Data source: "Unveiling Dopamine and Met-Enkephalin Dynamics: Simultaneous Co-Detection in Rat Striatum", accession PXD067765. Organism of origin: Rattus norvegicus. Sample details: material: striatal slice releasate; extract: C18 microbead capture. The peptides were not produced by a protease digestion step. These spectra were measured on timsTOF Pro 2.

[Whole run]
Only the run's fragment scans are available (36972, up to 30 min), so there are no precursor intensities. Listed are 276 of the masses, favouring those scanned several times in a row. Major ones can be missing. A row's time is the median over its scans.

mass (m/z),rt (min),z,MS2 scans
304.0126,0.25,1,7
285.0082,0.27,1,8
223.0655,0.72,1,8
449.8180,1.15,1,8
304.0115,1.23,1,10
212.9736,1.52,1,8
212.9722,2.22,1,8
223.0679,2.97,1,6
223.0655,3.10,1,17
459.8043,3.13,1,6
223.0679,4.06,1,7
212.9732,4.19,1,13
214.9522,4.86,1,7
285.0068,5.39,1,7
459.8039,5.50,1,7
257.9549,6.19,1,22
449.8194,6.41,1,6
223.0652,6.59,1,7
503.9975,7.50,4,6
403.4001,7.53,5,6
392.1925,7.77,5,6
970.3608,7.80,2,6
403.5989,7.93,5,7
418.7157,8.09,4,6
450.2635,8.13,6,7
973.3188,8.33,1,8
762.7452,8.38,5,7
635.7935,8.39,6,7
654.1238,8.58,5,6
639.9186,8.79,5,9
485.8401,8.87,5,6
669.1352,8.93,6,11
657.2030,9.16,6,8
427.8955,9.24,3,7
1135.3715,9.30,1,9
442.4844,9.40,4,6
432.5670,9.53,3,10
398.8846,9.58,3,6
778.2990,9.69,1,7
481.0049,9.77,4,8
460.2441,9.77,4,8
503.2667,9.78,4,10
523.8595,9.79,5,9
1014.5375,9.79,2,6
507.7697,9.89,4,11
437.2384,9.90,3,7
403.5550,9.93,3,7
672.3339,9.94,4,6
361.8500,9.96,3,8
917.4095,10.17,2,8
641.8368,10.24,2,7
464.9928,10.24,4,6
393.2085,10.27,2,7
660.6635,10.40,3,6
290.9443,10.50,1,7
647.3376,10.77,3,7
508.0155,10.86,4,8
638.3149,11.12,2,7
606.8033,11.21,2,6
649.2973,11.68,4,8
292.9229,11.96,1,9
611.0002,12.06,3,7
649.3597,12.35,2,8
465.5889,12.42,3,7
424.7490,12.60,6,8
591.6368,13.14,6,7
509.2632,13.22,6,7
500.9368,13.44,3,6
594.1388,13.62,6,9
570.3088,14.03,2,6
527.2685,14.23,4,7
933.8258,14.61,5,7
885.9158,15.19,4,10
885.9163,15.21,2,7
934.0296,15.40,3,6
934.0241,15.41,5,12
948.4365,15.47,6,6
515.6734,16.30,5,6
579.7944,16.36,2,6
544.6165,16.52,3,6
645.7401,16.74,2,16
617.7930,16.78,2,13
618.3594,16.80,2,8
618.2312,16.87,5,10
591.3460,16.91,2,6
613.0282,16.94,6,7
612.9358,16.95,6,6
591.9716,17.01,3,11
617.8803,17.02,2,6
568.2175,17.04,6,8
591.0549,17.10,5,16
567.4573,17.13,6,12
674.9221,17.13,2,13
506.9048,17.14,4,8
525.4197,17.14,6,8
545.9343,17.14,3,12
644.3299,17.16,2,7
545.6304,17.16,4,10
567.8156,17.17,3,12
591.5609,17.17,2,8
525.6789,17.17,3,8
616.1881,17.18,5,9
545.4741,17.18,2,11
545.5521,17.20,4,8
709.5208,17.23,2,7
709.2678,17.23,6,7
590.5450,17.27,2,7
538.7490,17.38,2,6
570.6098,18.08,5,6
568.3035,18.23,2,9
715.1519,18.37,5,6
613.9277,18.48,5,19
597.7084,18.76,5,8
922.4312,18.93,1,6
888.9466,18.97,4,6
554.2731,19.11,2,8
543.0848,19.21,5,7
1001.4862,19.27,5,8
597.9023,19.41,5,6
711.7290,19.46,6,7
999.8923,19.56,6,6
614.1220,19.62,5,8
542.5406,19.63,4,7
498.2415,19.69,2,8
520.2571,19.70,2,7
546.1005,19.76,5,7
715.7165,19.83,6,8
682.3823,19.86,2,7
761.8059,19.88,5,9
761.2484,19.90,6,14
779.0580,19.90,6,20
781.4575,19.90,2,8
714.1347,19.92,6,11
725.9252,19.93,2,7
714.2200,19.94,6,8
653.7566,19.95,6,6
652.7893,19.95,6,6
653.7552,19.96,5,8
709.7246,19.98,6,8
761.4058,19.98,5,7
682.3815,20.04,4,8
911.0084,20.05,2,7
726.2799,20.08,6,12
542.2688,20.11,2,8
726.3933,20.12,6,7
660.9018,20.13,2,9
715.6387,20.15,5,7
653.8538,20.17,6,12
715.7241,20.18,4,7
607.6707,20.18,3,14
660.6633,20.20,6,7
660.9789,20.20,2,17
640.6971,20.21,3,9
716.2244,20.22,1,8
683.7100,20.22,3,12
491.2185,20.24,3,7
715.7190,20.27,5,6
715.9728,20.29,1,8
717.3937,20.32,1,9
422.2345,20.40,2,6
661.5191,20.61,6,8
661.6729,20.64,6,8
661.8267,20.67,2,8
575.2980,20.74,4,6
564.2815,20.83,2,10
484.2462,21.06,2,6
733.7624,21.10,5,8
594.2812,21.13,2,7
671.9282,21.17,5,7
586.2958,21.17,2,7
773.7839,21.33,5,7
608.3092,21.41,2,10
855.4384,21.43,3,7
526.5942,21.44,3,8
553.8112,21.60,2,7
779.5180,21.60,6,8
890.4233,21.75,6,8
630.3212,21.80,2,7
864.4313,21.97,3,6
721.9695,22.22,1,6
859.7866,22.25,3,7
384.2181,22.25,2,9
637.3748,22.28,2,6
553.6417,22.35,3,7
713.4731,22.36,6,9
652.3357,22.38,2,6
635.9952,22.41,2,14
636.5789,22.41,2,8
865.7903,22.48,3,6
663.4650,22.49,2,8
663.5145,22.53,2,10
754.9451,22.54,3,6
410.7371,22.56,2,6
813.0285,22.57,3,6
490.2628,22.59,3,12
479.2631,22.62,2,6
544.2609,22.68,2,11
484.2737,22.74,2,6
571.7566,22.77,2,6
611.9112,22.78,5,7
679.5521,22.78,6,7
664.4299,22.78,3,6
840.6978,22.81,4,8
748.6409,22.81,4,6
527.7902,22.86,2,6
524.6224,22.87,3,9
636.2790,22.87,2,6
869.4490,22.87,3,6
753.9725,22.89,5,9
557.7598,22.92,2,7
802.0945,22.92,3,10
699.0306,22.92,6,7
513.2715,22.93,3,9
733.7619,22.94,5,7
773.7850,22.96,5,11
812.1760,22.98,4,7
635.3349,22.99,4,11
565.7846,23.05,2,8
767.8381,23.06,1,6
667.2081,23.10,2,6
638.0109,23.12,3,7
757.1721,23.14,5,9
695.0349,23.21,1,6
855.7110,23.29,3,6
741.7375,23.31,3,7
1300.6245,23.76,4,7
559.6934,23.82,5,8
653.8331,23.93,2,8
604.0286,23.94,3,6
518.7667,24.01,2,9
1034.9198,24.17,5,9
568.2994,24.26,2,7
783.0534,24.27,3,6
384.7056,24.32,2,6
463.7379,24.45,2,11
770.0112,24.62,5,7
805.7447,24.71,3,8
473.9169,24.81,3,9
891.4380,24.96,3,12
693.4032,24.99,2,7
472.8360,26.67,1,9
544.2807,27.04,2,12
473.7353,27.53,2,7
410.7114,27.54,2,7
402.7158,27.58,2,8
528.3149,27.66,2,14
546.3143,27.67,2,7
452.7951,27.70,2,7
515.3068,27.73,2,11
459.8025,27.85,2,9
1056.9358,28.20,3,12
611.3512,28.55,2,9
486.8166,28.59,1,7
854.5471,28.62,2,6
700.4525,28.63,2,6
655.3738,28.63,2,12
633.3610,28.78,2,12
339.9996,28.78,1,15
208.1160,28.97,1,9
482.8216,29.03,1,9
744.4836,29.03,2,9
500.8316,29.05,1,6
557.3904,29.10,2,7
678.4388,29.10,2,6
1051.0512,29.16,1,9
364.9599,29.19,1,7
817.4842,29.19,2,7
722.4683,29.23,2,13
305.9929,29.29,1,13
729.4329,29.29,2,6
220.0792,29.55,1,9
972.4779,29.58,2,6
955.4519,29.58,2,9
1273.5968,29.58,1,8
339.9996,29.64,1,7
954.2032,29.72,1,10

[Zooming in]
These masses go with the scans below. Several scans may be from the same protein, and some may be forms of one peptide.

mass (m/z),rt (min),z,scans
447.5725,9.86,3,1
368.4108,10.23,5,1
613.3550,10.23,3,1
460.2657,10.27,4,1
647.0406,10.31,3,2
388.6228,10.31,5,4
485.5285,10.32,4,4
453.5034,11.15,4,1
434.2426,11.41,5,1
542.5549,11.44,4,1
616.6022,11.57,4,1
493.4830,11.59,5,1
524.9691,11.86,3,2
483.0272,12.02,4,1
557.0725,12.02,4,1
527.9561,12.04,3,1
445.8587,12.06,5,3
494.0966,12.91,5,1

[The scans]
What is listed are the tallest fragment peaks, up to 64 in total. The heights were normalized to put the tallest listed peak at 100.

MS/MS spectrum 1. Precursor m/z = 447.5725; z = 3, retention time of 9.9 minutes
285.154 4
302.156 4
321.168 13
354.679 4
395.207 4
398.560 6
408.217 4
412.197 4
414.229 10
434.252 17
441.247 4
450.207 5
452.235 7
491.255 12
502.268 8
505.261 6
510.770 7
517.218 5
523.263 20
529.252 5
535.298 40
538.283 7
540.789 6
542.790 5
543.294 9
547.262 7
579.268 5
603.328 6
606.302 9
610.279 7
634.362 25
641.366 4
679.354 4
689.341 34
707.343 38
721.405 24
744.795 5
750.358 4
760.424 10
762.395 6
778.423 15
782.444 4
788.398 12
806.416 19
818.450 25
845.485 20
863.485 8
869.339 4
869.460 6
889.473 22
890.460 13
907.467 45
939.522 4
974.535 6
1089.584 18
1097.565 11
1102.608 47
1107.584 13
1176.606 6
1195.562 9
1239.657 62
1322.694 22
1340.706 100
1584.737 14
Annotation: 321.168 y3 +SSK; 434.252 y4 +I; 535.298 y5 +T; 634.362 y6 +V; 721.405 y7 +S; 818.450 y8 +P; 1102.608 y10 +RQ; 1239.657 y11 +H; 395.207 b3 +THR; 523.263 b4 +Q; 707.343 b6 +PS; 806.416 b7 +V; 907.467 b8 +T; 510.770 b9^2 +I; 1107.584 b10 +S; 542.790 y10-18^2; 543.294 y10-17^2; 505.261 b4-18; 302.156 b5-17^2; 689.341 b6-18; 788.398 b7-18; 889.473 b8-18; 890.460 b8-17; 502.268 b9-17^2; 1089.584 b10-18; 1176.606 b11-18; 679.354 a6; 778.423 a7; 1340.706 parent
Interpretation: THRQPSVTISSK (prob. 99%)

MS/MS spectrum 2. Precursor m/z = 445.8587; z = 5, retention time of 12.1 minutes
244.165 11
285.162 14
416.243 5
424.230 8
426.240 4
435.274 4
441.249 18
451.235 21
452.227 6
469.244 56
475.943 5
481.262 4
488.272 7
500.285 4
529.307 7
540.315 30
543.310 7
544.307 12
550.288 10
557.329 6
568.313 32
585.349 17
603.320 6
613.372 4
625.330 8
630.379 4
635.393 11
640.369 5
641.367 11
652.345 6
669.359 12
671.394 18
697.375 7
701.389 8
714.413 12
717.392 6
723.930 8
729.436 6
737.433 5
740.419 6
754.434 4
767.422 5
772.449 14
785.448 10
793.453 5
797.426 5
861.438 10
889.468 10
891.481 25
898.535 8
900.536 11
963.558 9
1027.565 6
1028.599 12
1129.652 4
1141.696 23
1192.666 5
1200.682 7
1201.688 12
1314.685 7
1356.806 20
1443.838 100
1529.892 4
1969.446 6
Annotation: 244.165 y2 +PK; 543.310 y5 +VEA; 671.394 y6 +K; 772.449 y7 +T; 900.536 y8 +K; 1028.599 y9 +Q; 1141.696 y10 +I; 635.393 y11^2 +K; 1356.806 y12 +S; 1443.838 y13 +S; 285.162 b2 +RQ; 469.244 b4 +PS; 568.313 b5 +V; 669.359 b6 +T; 426.240 y4-18; 754.434 y7-18; 451.235 b4-18; 452.227 b4-17; 652.345 b6-17; 441.249 a4; 540.315 a5; 641.367 a6; 416.243 int(ISSK)
Interpretation: RQPSVTISSKIQKTKVEAPK (prob. 99%)

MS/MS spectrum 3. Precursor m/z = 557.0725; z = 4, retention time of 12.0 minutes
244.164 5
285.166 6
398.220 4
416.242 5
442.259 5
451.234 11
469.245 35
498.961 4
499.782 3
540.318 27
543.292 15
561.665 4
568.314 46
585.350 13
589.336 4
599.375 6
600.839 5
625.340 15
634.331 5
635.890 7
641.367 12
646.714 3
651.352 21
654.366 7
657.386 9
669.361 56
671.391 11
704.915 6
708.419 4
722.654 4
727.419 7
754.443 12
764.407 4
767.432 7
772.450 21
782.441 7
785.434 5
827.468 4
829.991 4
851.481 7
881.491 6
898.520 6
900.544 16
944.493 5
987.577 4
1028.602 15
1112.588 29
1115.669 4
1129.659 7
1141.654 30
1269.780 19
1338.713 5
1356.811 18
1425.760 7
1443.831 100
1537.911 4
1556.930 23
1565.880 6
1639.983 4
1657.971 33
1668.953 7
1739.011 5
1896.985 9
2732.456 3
The same neutral mass as scan 2, in a different charge state and at about the same time. Shared peaks include that scan's b6, y2, y6, y7, y8, y9, y12 and y13.
Annotation: 244.164 y2 +PK; 671.391 y6; 772.450 y7 +T; 900.544 y8 +K; 1028.602 y9 +Q; 1269.780 y11 +KI; 1356.811 y12 +S; 1443.831 y13 +S; 1556.930 y14 +I; 1657.971 y15 +T; 285.166 b2 +RQ; 469.245 b4 +PS; 568.314 b5 +V; 669.361 b6 +T; 782.441 b7 +I; 727.419 b13^2; 561.665 b15^3 +TK; 654.366 y6-17; 754.443 y7-18; 442.259 y8-17^2; 1639.983 y15-18; 1739.011 y16-18; 451.234 b4-18; 651.352 b6-18; 851.481 b8-18; 540.318 a5; 641.367 a6; 416.242 int(ISSK)
Interpretation: RQPSVTISSKIQKTKVEAPK (prob. 99%)

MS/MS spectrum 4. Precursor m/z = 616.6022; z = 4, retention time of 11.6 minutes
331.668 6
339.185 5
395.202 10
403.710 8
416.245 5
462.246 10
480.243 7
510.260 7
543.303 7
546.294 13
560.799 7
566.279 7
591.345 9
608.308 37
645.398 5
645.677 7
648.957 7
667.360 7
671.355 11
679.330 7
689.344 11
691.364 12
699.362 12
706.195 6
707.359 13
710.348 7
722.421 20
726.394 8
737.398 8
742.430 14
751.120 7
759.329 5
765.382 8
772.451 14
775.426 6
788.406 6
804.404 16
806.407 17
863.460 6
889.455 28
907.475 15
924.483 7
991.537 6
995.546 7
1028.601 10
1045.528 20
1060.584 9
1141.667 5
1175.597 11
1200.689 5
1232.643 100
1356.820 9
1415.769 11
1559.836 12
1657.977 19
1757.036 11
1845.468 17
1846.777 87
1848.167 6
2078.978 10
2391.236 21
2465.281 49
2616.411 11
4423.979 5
Compared with scan 3, the neutral mass is about 238.12 Da heavier. The peaks in common include that scan's y7, y9, y12 and y15. Moved by the same mass: that scan's b4 to 707.359 (b6 here), b6 to 907.475 (b8 here).
Annotation: 543.303 y5; 772.451 y7 +TK; 1028.601 y9 +QK; 1141.667 y10 +I; 1356.820 y12 +SK; 722.421 y13^2 +S; 1657.977 y15 +TI; 1757.036 y16 +V; 742.430 y20^3; 591.345 y21^4 +H; 395.202 b3 +THR; 707.359 b6 +QPS; 806.407 b7 +V; 403.710 b7^2; 907.475 b8 +T; 689.344 b6-18; 788.406 b7-18; 889.455 b8-18; 416.245 int(ISSK)
Interpretation: THRQPSVTISSKIQKTKVEAPK (prob. 99%)

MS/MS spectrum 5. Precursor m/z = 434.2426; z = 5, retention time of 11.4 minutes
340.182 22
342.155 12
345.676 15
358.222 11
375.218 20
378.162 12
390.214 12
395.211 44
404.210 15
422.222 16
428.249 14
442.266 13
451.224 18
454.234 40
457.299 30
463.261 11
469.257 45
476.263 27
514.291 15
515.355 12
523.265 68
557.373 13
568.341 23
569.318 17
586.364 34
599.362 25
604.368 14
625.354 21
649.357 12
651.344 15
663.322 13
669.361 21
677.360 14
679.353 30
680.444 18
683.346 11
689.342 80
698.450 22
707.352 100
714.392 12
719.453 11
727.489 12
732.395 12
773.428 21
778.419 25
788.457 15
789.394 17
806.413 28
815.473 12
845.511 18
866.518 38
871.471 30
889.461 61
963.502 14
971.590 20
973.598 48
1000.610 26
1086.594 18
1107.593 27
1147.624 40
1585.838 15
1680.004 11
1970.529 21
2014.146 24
Against scan 4, this peptide measures about 296.20 Da lighter. The peaks in common include that scan's b3, b6 and b7. Moved by the same mass: scan 4's y9 to 732.395 (y6 here).
Annotation: 375.218 y3 +KVE; 476.263 y4 +T; 604.368 y5 +K; 732.395 y6 +Q; 845.511 y7 +I; 973.598 y8 +K; 1147.624 y10 +SS; 395.211 b3 +THR; 523.265 b4 +Q; 707.352 b6 +PS; 806.413 b7 +V; 454.234 b8^2 +T; 1107.593 b10 +IS; 586.364 y5-18; 714.392 y6-18; 689.342 b6-18; 345.676 b6-17^2; 789.394 b7-17; 889.461 b8-18; 773.428 b14-18^2; 679.353 a6; 778.419 a7; 422.222 int(HRQ)
Interpretation: THRQPSVTISSKIQKTKVE (prob. 99%)

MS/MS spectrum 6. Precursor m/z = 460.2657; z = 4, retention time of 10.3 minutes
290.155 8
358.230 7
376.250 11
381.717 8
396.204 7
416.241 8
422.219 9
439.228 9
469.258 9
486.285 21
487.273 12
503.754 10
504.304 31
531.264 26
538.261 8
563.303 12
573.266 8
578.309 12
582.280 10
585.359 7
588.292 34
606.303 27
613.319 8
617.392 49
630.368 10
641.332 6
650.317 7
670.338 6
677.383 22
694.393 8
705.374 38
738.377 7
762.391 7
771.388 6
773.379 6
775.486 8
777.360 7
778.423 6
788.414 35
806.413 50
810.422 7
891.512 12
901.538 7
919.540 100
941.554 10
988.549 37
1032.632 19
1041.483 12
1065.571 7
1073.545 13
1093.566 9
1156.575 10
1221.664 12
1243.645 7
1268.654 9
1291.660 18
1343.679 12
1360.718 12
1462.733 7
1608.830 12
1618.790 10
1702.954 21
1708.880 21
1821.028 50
Annotation: 376.250 y3 +KTK; 504.304 y4 +Q; 617.392 y5 +I; 919.540 y8 +SSK; 1032.632 y9 +I; 422.219 b3 +HRQ; 606.303 b5 +PS; 705.374 b6 +V; 806.413 b7 +T; 1093.566 b10 +ISS; 1221.664 b11 +K; 358.230 y3-18; 486.285 y4-18; 487.273 y4-17; 901.538 y8-18; 588.292 b5-18; 788.414 b7-18; 988.549 b9-18; 578.309 a5; 677.383 a6; 778.423 a7; 1065.571 a10; 416.241 int(ISSK)
Interpretation: HRQPSVTISSKIQKTK (prob. 99%)

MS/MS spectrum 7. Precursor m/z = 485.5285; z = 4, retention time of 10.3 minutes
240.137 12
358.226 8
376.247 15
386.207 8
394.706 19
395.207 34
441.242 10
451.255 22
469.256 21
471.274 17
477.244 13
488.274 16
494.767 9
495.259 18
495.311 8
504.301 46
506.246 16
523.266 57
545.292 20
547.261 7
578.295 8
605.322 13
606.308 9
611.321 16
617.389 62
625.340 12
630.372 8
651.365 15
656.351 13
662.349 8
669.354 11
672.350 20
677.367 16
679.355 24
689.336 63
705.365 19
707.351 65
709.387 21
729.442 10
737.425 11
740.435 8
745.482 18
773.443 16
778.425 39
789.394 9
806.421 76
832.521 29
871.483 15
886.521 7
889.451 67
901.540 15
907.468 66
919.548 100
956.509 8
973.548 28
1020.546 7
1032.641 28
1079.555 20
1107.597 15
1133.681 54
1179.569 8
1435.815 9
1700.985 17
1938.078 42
Against scan 6, the neutral mass is about 101.05 Da heavier. Shared peaks include that scan's y3, y4, y5, y8 and y9. Shifted by that mass: that scan's b3 to 523.266 (b4 here), b5 to 707.351 (b6 here), b6 to 806.421 (b7 here), b7 to 907.468 (b8 here).
Annotation: 376.247 y3 +KTK; 504.301 y4 +Q; 617.389 y5 +I; 745.482 y6 +K; 832.521 y7 +S; 919.548 y8 +S; 1032.641 y9 +I; 1133.681 y10 +T; 1700.985 y15; 395.207 b3 +THR; 523.266 b4 +Q; 707.351 b6 +PS; 806.421 b7 +V; 907.468 b8 +T; 1020.546 b9 +I; 1107.597 b10 +S; 1435.815 b13 +SKI; 901.540 y8-18; 506.246 b4-17; 689.336 b6-18; 789.394 b7-17; 394.706 b7-18^2; 889.451 b8-18; 545.292 b10-18^2; 709.387 b13-18^2; 773.443 b14-18^2; 679.355 a6; 778.425 a7
Interpretation: THRQPSVTISSKIQKTK (prob. 99%)

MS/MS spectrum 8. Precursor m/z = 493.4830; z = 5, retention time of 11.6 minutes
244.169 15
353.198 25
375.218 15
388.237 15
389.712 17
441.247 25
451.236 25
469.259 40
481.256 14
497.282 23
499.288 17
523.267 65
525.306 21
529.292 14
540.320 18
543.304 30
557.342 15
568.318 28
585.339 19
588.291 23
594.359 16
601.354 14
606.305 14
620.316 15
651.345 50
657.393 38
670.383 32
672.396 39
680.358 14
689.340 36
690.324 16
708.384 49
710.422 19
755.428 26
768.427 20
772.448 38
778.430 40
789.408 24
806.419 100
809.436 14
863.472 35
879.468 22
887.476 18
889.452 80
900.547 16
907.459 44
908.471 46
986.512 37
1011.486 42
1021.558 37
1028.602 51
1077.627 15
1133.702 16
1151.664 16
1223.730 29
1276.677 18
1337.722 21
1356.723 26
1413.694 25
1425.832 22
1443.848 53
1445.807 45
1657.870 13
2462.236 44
Same neutral mass as scan 4, in a different charge state and at about the same time. Recurring here: scan 4's b7, b8, y5, y7 and y9.
Annotation: 244.169 y2 +PK; 543.304 y5 +VEA; 772.448 y7 +TK; 900.547 y8 +K; 1028.602 y9 +Q; 1443.848 y13; 523.267 b4; 620.316 b5 +P; 806.419 b7 +SV; 907.459 b8 +T; 525.306 y5-18; 755.428 y7-17; 670.383 y12-17^2; 1425.832 y13-18; 689.340 b6-18; 690.324 b6-17; 789.408 b7-17; 889.452 b8-18; 778.430 a7; 879.468 a8; 908.471 b8 M+1
Interpretation: THRQPSVTISSKIQKTKVEAPK (prob. 90%)

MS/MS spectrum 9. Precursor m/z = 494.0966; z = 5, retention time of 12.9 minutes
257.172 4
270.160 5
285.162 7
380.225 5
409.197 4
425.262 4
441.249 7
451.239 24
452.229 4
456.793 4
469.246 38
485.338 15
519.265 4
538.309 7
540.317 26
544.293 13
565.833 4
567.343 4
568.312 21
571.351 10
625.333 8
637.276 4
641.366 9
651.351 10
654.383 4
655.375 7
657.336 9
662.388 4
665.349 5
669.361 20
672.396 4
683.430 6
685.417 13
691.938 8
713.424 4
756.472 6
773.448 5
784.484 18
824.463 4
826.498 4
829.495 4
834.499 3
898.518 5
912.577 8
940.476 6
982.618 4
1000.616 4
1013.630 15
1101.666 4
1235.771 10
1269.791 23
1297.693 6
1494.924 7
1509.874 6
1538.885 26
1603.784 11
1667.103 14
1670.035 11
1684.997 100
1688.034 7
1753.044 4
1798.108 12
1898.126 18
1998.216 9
Compared with scan 3, this peptide measures about 241.19 Da heavier. Shared peaks include that scan's b2, b4, b5 and b6. Shifted by that mass: that scan's y2 to 485.338 (y4 here), y6 to 912.577 (y8 here), y7 to 1013.630 (y9 here), y9 to 1269.791 (y11 here), y13 to 1684.997 (y15 here).
Annotation: 485.338 y4; 685.417 y6 +EA; 784.484 y7 +V; 912.577 y8 +K; 456.793 y8^2; 1013.630 y9 +T; 571.351 y10^2 +K; 1269.791 y11 +Q; 691.938 y12^2 +I; 1684.997 y15 +SSK; 1798.108 y16 +I; 1998.216 y18 +VT; 285.162 b2 +RQ; 469.246 b4 +PS; 568.312 b5 +V; 669.361 b6 +T; 683.430 y12-17^2; 834.499 y15-17^2; 451.239 b4-18; 452.229 b4-17; 651.351 b6-18; 257.172 a2; 441.249 a4; 540.317 a5; 641.366 a6
Interpretation: RQPSVTISSKIQKTKVEAPKLK (prob. 99%)

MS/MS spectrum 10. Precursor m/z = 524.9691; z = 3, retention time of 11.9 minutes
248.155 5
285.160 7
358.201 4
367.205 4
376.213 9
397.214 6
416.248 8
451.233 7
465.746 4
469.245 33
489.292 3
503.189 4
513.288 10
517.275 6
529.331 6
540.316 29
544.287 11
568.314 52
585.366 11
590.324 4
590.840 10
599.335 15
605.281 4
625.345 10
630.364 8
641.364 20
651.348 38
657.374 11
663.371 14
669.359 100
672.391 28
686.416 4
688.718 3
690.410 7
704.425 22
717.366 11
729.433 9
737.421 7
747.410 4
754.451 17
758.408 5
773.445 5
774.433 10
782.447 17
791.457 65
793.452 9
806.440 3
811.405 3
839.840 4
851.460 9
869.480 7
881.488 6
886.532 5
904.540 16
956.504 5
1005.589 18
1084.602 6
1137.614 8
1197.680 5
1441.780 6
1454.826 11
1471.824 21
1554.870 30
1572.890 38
Compared with scan 2, the neutral mass is about 652.37 Da lighter. Shared peaks include that scan's b2, b4, b5 and b6. Moved by the same mass: scan 2's y12 to 704.425 (y6 here), y13 to 791.457 (y7 here).
Annotation: 248.155 y2 +KT; 376.213 y3 +Q; 489.292 y4 +I; 704.425 y6 +SK; 791.457 y7 +S; 904.540 y8 +I; 1005.589 y9 +T; 285.160 b2 +RQ; 469.245 b4 +PS; 568.314 b5 +V; 669.359 b6 +T; 782.447 b7 +I; 869.480 b8 +S; 956.504 b9 +S; 1084.602 b10 +K; 1197.680 b11 +I; 599.335 b11^2; 663.371 b12^2 +Q; 358.201 y3-18; 686.416 y6-18; 773.445 y7-18; 774.433 y7-17; 886.532 y8-18; 451.233 b4-18; 651.348 b6-18; 851.460 b8-18; 590.324 b11-18^2; 590.840 b11-17^2; 540.316 a5; 641.364 a6; 754.451 a7; 1572.890 parent; 416.248 int(ISSK)
Interpretation: RQPSVTISSKIQKT (prob. 99%)

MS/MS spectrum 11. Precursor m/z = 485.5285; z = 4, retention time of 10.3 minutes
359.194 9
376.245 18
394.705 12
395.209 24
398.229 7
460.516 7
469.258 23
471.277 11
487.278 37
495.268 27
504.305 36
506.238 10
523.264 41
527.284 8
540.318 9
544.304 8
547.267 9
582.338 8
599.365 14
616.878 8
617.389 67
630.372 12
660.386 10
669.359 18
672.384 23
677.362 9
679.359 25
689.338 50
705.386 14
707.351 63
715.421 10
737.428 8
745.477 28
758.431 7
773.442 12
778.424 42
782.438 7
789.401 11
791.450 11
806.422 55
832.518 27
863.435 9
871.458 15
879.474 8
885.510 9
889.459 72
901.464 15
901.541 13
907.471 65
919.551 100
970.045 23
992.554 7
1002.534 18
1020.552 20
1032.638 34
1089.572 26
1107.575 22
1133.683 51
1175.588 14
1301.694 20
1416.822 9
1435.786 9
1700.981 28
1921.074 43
The same precursor as scan 7 and at about the same time. The peaks in common include scan 7's y4, y5, y6, y7, y8, y9, y10 and y15.
Annotation: 376.245 y3 +KTK; 504.305 y4 +Q; 617.389 y5 +I; 745.477 y6 +K; 832.518 y7 +S; 919.551 y8 +S; 1032.638 y9 +I; 1133.683 y10 +T; 616.878 y11^2 +V; 660.386 y12^2 +S; 1416.822 y13 +P; 1700.981 y15 +RQ; 395.209 b3 +THR; 523.264 b4 +Q; 707.351 b6 +PS; 806.422 b7 +V; 907.471 b8 +T; 1020.552 b9 +I; 1107.575 b10 +S; 1435.786 b13 +SKI; 782.438 b14^2 +Q; 487.278 y4-17; 599.365 y5-18; 901.541 y8-18; 506.238 b4-17; 689.338 b6-18; 789.401 b7-17; 394.705 b7-18^2; 889.459 b8-18; 1002.534 b9-18; 1089.572 b10-18; 773.442 b14-18^2; 495.268 a4; 679.359 a6; 778.424 a7; 879.474 a8; 992.554 a9; 970.045 parent^2
Interpretation: THRQPSVTISSKIQKTK (prob. 99%)

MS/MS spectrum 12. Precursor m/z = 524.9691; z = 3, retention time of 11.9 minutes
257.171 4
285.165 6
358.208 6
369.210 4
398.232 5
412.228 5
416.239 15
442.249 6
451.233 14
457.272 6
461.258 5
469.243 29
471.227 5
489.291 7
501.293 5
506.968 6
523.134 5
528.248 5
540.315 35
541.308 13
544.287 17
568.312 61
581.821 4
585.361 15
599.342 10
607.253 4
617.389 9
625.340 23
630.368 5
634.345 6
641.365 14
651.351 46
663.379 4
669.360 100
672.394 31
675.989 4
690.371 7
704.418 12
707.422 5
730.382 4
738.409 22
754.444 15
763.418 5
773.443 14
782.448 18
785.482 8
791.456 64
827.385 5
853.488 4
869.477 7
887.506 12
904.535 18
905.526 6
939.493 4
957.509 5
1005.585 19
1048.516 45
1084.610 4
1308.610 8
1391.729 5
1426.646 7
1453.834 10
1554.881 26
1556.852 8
The same precursor as scan 10 and at about the same time. The peaks in common include scan 10's b10, b11^2, b12^2, y4, y6, y7, y8 and y9.
Annotation: 489.291 y4; 617.389 y5 +K; 704.418 y6 +S; 791.456 y7 +S; 904.535 y8 +I; 1005.585 y9 +T; 285.165 b2 +RQ; 469.243 b4 +PS; 568.312 b5 +V; 669.360 b6 +T; 782.448 b7 +I; 869.477 b8 +S; 1084.610 b10 +SK; 599.342 b11^2 +I; 663.379 b12^2 +Q; 1453.834 b13 +K; 358.208 y3-18; 773.443 y7-18; 887.506 y8-17; 451.233 b4-18; 651.351 b6-18; 939.493 b9-17; 257.171 a2; 540.315 a5; 641.365 a6; 754.444 a7; 416.239 int(ISSK); 457.272 int(SKIQ); 905.526 y8 M+1
Interpretation: RQPSVTISSKIQKT (prob. 99%)

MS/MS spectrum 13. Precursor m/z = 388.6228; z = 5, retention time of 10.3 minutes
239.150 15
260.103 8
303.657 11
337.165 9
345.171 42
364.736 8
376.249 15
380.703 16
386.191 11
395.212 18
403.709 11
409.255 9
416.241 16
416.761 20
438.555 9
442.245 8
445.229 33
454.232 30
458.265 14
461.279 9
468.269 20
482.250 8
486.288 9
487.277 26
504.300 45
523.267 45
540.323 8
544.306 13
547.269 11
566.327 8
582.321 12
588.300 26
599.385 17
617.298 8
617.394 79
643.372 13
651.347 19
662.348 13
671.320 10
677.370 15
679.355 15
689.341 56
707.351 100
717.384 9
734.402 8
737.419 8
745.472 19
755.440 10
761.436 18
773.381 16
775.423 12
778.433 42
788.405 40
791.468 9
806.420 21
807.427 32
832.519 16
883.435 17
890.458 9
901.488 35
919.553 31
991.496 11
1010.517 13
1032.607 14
The same neutral mass as scan 7, at another charge and at about the same time. Recurring here: that scan's b6, b7, y3, y4, y5, y6, y7 and y8.
Annotation: 376.249 y3 +KTK; 504.300 y4 +Q; 617.394 y5 +I; 745.472 y6 +K; 832.519 y7 +S; 416.761 y7^2; 919.553 y8 +S; 1032.607 y9 +I; 395.212 b3 +THR; 523.267 b4 +Q; 707.351 b6 +PS; 806.420 b7 +V; 403.709 b7^2; 454.232 b8^2 +T; 486.288 y4-18; 487.277 y4-17; 599.385 y5-18; 364.736 y6-17^2; 689.341 b6-18; 345.171 b6-18^2; 788.405 b7-18; 890.458 b8-17; 445.229 b8-18^2; 679.355 a6; 778.433 a7; 416.241 int(ISSK)
Interpretation: THRQPSVTISSKIQKTK (prob. 99%)

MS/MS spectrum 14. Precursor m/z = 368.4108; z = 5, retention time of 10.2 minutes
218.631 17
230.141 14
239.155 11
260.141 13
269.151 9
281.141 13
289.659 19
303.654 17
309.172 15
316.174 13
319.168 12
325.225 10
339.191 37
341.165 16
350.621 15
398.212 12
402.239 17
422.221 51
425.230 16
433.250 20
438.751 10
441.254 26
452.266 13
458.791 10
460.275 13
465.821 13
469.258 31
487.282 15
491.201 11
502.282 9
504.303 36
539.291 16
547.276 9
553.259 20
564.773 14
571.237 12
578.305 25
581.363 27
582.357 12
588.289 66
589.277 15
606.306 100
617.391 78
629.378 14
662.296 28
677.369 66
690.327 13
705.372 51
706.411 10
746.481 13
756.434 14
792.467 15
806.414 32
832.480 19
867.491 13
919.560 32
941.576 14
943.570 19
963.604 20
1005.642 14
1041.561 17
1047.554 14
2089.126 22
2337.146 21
The same neutral mass as scan 6, at another charge and at about the same time. The peaks in common include scan 6's b3, b5, b6, b7, y4, y5 and y8.
Annotation: 504.303 y4; 617.391 y5 +I; 919.560 y8 +SSK; 460.275 y8^2; 422.221 b3 +HRQ; 260.141 b4^2 +P; 606.306 b5 +S; 303.654 b5^2; 705.372 b6 +V; 806.414 b7 +T; 547.276 b10^2 +ISS; 230.141 y2-18; 487.282 y4-17; 588.289 b5-18; 589.277 b5-17; 578.305 a5; 677.369 a6
Interpretation: HRQPSVTISSKIQKTK (prob. 99%)

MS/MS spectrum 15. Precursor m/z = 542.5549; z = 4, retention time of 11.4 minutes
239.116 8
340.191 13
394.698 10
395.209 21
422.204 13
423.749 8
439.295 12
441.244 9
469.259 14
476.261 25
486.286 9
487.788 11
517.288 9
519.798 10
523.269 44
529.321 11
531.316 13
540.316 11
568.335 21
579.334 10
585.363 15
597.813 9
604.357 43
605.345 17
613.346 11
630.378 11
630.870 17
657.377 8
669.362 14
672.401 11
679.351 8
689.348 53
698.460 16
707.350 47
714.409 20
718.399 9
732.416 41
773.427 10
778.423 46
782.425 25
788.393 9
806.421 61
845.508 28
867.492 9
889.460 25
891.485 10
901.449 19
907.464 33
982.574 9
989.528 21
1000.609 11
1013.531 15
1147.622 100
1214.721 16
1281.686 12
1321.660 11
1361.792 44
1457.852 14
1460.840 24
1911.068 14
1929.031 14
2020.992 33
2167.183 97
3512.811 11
The same neutral mass as scan 5, in a different charge state and at about the same time. Recurring here: scan 5's b3, b4, b6, b7, y4, y5 and y7.
Annotation: 476.261 y4; 604.357 y5 +K; 732.416 y6 +Q; 845.508 y7 +I; 630.870 y11^2; 1361.792 y12 +T; 1460.840 y13 +V; 517.288 y18^4; 239.116 b2 +TH; 395.209 b3 +R; 523.269 b4 +Q; 707.350 b6 +PS; 806.421 b7 +V; 907.464 b8 +T; 597.813 b11^2 +ISS; 718.399 b13^2 +KI; 782.425 b14^2 +Q; 714.409 y6-18; 672.401 y12-18^2; 1911.068 y17-18; 689.348 b6-18; 788.393 b7-18; 394.698 b7-18^2; 889.460 b8-18; 773.427 b14-18^2; 679.351 a6; 778.423 a7; 2167.183 parent
Interpretation: THRQPSVTISSKIQKTKVE (prob. 99%)

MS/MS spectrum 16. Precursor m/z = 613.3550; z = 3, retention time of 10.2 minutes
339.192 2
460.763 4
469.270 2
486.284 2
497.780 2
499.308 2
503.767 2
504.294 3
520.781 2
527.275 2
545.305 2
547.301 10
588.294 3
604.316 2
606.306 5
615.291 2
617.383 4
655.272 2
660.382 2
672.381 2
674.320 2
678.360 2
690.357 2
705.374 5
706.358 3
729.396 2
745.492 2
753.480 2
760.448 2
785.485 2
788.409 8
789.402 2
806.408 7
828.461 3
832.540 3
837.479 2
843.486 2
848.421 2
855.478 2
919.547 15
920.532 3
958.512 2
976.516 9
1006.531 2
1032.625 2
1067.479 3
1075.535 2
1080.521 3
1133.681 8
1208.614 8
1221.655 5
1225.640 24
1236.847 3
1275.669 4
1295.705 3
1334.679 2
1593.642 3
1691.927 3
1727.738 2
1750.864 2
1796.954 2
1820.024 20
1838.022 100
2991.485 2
The same neutral mass as scan 6, at another charge and at about the same time. Shared peaks include scan 6's b5, b6, b7, b11, y4, y5, y8 and y9.
Annotation: 504.294 y4; 617.383 y5 +I; 745.492 y6 +K; 832.540 y7 +S; 919.547 y8 +S; 1032.625 y9 +I; 1133.681 y10 +T; 660.382 y12^2 +SV; 606.306 b5; 705.374 b6 +V; 806.408 b7 +T; 1006.531 b9 +IS; 503.767 b9^2; 547.301 b10^2 +S; 1221.655 b11 +K; 1691.927 b15; 486.284 y4-18; 588.294 b5-18; 788.409 b7-18; 789.402 b7-17; 1075.535 b10-18; 837.479 b15-18^2; 1838.022 parent
Interpretation: HRQPSVTISSKIQKTK (prob. 99%)

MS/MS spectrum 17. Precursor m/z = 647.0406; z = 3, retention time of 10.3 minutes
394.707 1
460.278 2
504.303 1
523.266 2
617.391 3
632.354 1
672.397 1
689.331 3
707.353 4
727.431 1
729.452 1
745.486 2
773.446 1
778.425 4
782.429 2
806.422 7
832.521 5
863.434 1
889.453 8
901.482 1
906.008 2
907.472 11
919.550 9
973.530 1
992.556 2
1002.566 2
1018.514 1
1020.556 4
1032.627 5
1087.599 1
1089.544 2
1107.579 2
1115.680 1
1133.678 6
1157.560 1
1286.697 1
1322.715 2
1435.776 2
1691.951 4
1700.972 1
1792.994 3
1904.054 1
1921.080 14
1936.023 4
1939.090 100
Same neutral mass as scan 7, in a different charge state and at about the same time. The peaks in common include that scan's y4, y5, y6, y7, y8, y9, y10 and y15.
Annotation: 504.303 y4; 617.391 y5 +I; 745.486 y6 +K; 832.521 y7 +S; 919.550 y8 +S; 460.278 y8^2; 1032.627 y9 +I; 1133.678 y10 +T; 1700.972 y15; 523.266 b4; 707.353 b6 +PS; 806.422 b7 +V; 907.472 b8 +T; 1020.556 b9 +I; 1107.579 b10 +S; 1322.715 b12 +SK; 1435.776 b13 +I; 782.429 b14^2 +Q; 1691.951 b15 +K; 1792.994 b16 +T; 1115.680 y10-18; 689.331 b6-18; 394.707 b7-18^2; 889.453 b8-18; 778.425 a7; 992.556 a9; 1939.090 parent
Interpretation: THRQPSVTISSKIQKTK (prob. 99%)

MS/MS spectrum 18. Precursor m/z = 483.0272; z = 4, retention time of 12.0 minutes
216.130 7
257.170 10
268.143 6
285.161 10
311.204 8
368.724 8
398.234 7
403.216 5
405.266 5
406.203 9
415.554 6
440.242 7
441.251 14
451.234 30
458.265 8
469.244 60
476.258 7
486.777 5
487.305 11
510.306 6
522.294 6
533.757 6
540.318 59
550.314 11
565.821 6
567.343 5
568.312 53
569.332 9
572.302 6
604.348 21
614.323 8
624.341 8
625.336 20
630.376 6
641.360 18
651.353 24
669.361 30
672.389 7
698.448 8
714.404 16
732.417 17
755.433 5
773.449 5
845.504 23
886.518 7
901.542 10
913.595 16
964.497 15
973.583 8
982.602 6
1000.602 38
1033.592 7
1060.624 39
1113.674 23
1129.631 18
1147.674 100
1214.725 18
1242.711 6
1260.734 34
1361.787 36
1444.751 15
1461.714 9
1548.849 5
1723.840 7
Compared with scan 5, the neutral mass is about 238.10 Da lighter. Recurring here: scan 5's y4, y7 and y8. Shifted by that mass: scan 5's b4 to 285.161 (b2 here), b6 to 469.244 (b4 here), b7 to 568.312 (b5 here).
Annotation: 476.258 y4; 604.348 y5 +K; 732.417 y6 +Q; 845.504 y7 +I; 973.583 y8 +K; 487.305 y8^2; 1060.624 y9 +S; 1147.674 y10 +S; 1260.734 y11 +I; 1361.787 y12 +T; 285.161 b2 +RQ; 469.244 b4 +PS; 568.312 b5 +V; 669.361 b6 +T; 458.265 y4-18; 714.404 y6-18; 522.294 y9-17^2; 1129.631 y10-18; 565.821 y10-17^2; 1242.711 y11-18; 672.389 y12-18^2; 268.143 b2-17; 451.234 b4-18; 550.314 b5-18; 651.353 b6-18; 257.170 a2; 441.251 a4; 540.318 a5; 641.360 a6; 216.130 int(SK)
Interpretation: RQPSVTISSKIQKTKVE (prob. 99%)

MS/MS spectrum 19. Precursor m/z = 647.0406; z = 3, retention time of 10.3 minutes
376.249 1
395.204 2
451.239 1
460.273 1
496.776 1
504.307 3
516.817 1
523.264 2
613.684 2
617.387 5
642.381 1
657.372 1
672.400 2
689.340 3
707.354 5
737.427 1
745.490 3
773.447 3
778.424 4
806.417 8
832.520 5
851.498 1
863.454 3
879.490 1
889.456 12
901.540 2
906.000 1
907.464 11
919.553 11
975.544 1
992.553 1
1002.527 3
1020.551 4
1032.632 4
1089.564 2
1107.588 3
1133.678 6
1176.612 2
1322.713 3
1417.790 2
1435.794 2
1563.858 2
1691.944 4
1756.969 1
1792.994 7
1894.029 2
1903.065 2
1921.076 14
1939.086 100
The same precursor as scan 17 and at about the same time. Shared peaks include scan 17's y4, y5, y6, y7, y8, y8^2, y9 and y10.
Annotation: 376.249 y3 +KTK; 504.307 y4 +Q; 617.387 y5 +I; 745.490 y6 +K; 832.520 y7 +S; 919.553 y8 +S; 460.273 y8^2; 1032.632 y9 +I; 516.817 y9^2; 1133.678 y10 +T; 395.204 b3 +THR; 523.264 b4 +Q; 707.354 b6 +PS; 806.417 b7 +V; 907.464 b8 +T; 1020.551 b9 +I; 1107.588 b10 +S; 1322.713 b12 +SK; 1435.794 b13 +I; 1563.858 b14 +Q; 1691.944 b15 +K; 1792.994 b16 +T; 901.540 y8-18; 689.340 b6-18; 889.456 b8-18; 1002.527 b9-18; 1089.564 b10-18; 1176.612 b11-18; 1417.790 b13-18; 778.424 a7; 992.553 a9; 1939.086 parent
Interpretation: THRQPSVTISSKIQKTK (prob. 99%)

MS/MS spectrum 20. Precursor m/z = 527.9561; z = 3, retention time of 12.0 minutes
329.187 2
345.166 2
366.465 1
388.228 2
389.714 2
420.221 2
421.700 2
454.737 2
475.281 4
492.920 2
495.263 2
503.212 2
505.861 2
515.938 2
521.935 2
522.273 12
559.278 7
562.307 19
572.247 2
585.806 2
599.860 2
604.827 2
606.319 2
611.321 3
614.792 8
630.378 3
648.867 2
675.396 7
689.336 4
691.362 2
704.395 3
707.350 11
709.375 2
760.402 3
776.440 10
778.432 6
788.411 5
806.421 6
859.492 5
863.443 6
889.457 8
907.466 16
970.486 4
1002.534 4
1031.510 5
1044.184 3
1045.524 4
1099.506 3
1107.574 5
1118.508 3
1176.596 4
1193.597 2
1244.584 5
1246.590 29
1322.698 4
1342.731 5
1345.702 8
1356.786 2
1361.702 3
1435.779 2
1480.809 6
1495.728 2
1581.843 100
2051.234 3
Relative to scan 1, this peptide measures about 241.15 Da heavier. Shared peaks include that scan's b6, b7, b8 and b10. Moved by the same mass: scan 1's y3 to 562.307 (y5 here), y4 to 675.396 (y6 here), y5 to 776.440 (y7 here), y11 to 1480.809 (y13 here).
Annotation: 475.281 y4; 562.307 y5 +S; 675.396 y6 +I; 776.440 y7 +T; 1480.809 y13; 707.350 b6; 806.421 b7 +V; 907.466 b8 +T; 1107.574 b10 +IS; 1322.698 b12 +SK; 1435.779 b13 +I; 585.806 y11-17^2; 689.336 b6-18; 788.411 b7-18; 889.457 b8-18; 1002.534 b9-18; 1176.596 b11-18; 778.432 a7; 522.273 parent-17^3; 1581.843 parent
Interpretation: THRQPSVTISSKIQ (prob. 99%)

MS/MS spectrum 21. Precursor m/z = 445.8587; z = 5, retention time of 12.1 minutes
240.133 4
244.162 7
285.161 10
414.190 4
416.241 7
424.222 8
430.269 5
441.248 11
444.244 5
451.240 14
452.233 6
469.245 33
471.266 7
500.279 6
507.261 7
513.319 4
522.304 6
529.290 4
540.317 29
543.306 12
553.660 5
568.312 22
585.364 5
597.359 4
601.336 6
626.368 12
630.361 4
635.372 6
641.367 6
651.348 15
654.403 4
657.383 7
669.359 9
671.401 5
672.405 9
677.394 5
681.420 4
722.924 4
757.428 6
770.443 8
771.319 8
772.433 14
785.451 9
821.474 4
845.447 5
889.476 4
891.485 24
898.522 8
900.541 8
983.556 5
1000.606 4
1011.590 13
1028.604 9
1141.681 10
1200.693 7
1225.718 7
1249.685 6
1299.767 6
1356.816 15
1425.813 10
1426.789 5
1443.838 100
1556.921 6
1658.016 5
Same precursor as scan 2 and at about the same time. Shared peaks include scan 2's y5, y6, y7, y8, y9, y10, y12 and y13.
Annotation: 244.162 y2 +PK; 444.244 y4 +EA; 543.306 y5 +V; 671.401 y6 +K; 772.433 y7 +T; 900.541 y8 +K; 1028.604 y9 +Q; 1141.681 y10 +I; 1356.816 y12 +SK; 1443.838 y13 +S; 1556.921 y14 +I; 285.161 b2 +RQ; 469.245 b4 +PS; 568.312 b5 +V; 669.359 b6 +T; 1011.590 y9-17; 1425.813 y13-18; 1426.789 y13-17; 770.443 y14-17^2; 451.240 b4-18; 651.348 b6-18; 441.248 a4; 540.317 a5; 641.367 a6; 416.241 int(ISSK)
Interpretation: RQPSVTISSKIQKTKVEAPK (prob. 99%)

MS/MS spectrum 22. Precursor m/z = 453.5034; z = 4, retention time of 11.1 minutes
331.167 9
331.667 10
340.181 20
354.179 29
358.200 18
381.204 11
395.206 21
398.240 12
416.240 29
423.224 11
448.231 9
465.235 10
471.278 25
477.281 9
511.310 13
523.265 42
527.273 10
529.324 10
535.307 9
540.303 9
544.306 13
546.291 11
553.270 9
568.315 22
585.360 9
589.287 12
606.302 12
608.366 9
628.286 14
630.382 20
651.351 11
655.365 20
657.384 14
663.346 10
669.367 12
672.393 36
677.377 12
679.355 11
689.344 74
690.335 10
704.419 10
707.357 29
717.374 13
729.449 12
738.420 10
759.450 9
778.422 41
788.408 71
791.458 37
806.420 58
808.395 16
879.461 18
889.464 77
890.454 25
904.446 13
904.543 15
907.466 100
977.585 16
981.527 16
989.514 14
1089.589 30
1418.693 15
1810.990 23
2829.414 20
Compared with scan 13, this peptide measures about 128.09 Da lighter. The peaks in common include scan 13's b3, b4, b6 and b7. Moved by the same mass: that scan's y7 to 704.419 (y6 here), y8 to 791.458 (y7 here).
Annotation: 704.419 y6; 791.458 y7 +S; 904.543 y8 +I; 395.206 b3 +THR; 523.265 b4 +Q; 707.357 b6 +PS; 354.179 b6^2; 806.420 b7 +V; 907.466 b8 +T; 358.200 y3-18; 471.278 y4-18; 544.306 y10-17^2; 778.422 y14-17^2; 689.344 b6-18; 690.335 b6-17; 788.408 b7-18; 889.464 b8-18; 890.454 b8-17; 1089.589 b10-18; 589.287 b11-17^2; 679.355 a6; 879.461 a8; 1810.990 parent; 416.240 int(ISSK)
Interpretation: THRQPSVTISSKIQKT (prob. 90%)

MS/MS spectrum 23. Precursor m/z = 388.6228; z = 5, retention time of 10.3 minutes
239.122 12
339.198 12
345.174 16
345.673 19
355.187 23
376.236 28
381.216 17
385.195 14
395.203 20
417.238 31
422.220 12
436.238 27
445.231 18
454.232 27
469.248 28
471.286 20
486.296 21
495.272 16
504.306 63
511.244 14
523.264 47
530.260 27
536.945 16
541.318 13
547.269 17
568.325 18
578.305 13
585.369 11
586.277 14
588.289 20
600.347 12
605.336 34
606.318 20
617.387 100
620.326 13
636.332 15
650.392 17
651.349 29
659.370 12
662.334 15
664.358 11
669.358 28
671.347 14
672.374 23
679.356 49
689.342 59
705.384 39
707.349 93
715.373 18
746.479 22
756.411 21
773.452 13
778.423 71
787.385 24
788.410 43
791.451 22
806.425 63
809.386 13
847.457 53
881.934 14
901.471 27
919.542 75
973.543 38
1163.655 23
The same precursor as scan 13 and at about the same time. Shared peaks include that scan's b3, b4, b6, b7, b8^2, y4, y5 and y8.
Annotation: 504.306 y4; 617.387 y5 +I; 919.542 y8 +SSK; 395.203 b3 +THR; 523.264 b4 +Q; 620.326 b5 +P; 707.349 b6 +S; 806.425 b7 +V; 454.232 b8^2 +T; 486.296 y4-18; 689.342 b6-18; 345.174 b6-18^2; 788.410 b7-18; 445.231 b8-18^2; 495.272 a4; 679.356 a6; 778.423 a7; 422.220 int(HRQ); 469.248 int(RQPS); 471.286 int(IQKT)
Interpretation: THRQPSVTISSKIQKTK (prob. 99%)

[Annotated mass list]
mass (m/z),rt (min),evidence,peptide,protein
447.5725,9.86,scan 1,THRQPSVTISSK,Nefm
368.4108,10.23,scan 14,HRQPSVTISSKIQKTK,Nefm
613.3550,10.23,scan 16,HRQPSVTISSKIQKTK,Nefm
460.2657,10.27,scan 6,HRQPSVTISSKIQKTK,Nefm
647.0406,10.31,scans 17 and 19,THRQPSVTISSKIQKTK,Nefm
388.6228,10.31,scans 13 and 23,THRQPSVTISSKIQKTK,Nefm
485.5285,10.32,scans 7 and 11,THRQPSVTISSKIQKTK,Nefm
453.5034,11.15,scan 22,THRQPSVTISSKIQKT,Nefm
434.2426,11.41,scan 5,THRQPSVTISSKIQKTKVE,Nefm
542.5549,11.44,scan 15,THRQPSVTISSKIQKTKVE,Nefm
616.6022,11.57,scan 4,THRQPSVTISSKIQKTKVEAPK,Nefm
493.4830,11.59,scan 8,THRQPSVTISSKIQKTKVEAPK,Nefm
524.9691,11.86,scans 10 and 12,RQPSVTISSKIQKT,Nefm
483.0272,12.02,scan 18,RQPSVTISSKIQKTKVE,Nefm
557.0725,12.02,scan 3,RQPSVTISSKIQKTKVEAPK,Nefm
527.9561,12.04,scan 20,THRQPSVTISSKIQ,Nefm
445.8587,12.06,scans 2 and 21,RQPSVTISSKIQKTKVEAPK,Nefm
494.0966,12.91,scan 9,RQPSVTISSKIQKTKVEAPKLK,Nefm

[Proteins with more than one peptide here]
- Scans 1, 2, 3, 4, 5, 6, 7, 8, 9, 10, 11, 12, 13, 14, 15, 16, 17, 18, 19, 20, 21, 22 and 23: 11 peptides of Neurofilament medium polypeptide (Nefm, P12839). These scans cover residues 424-447 of its 846 residues.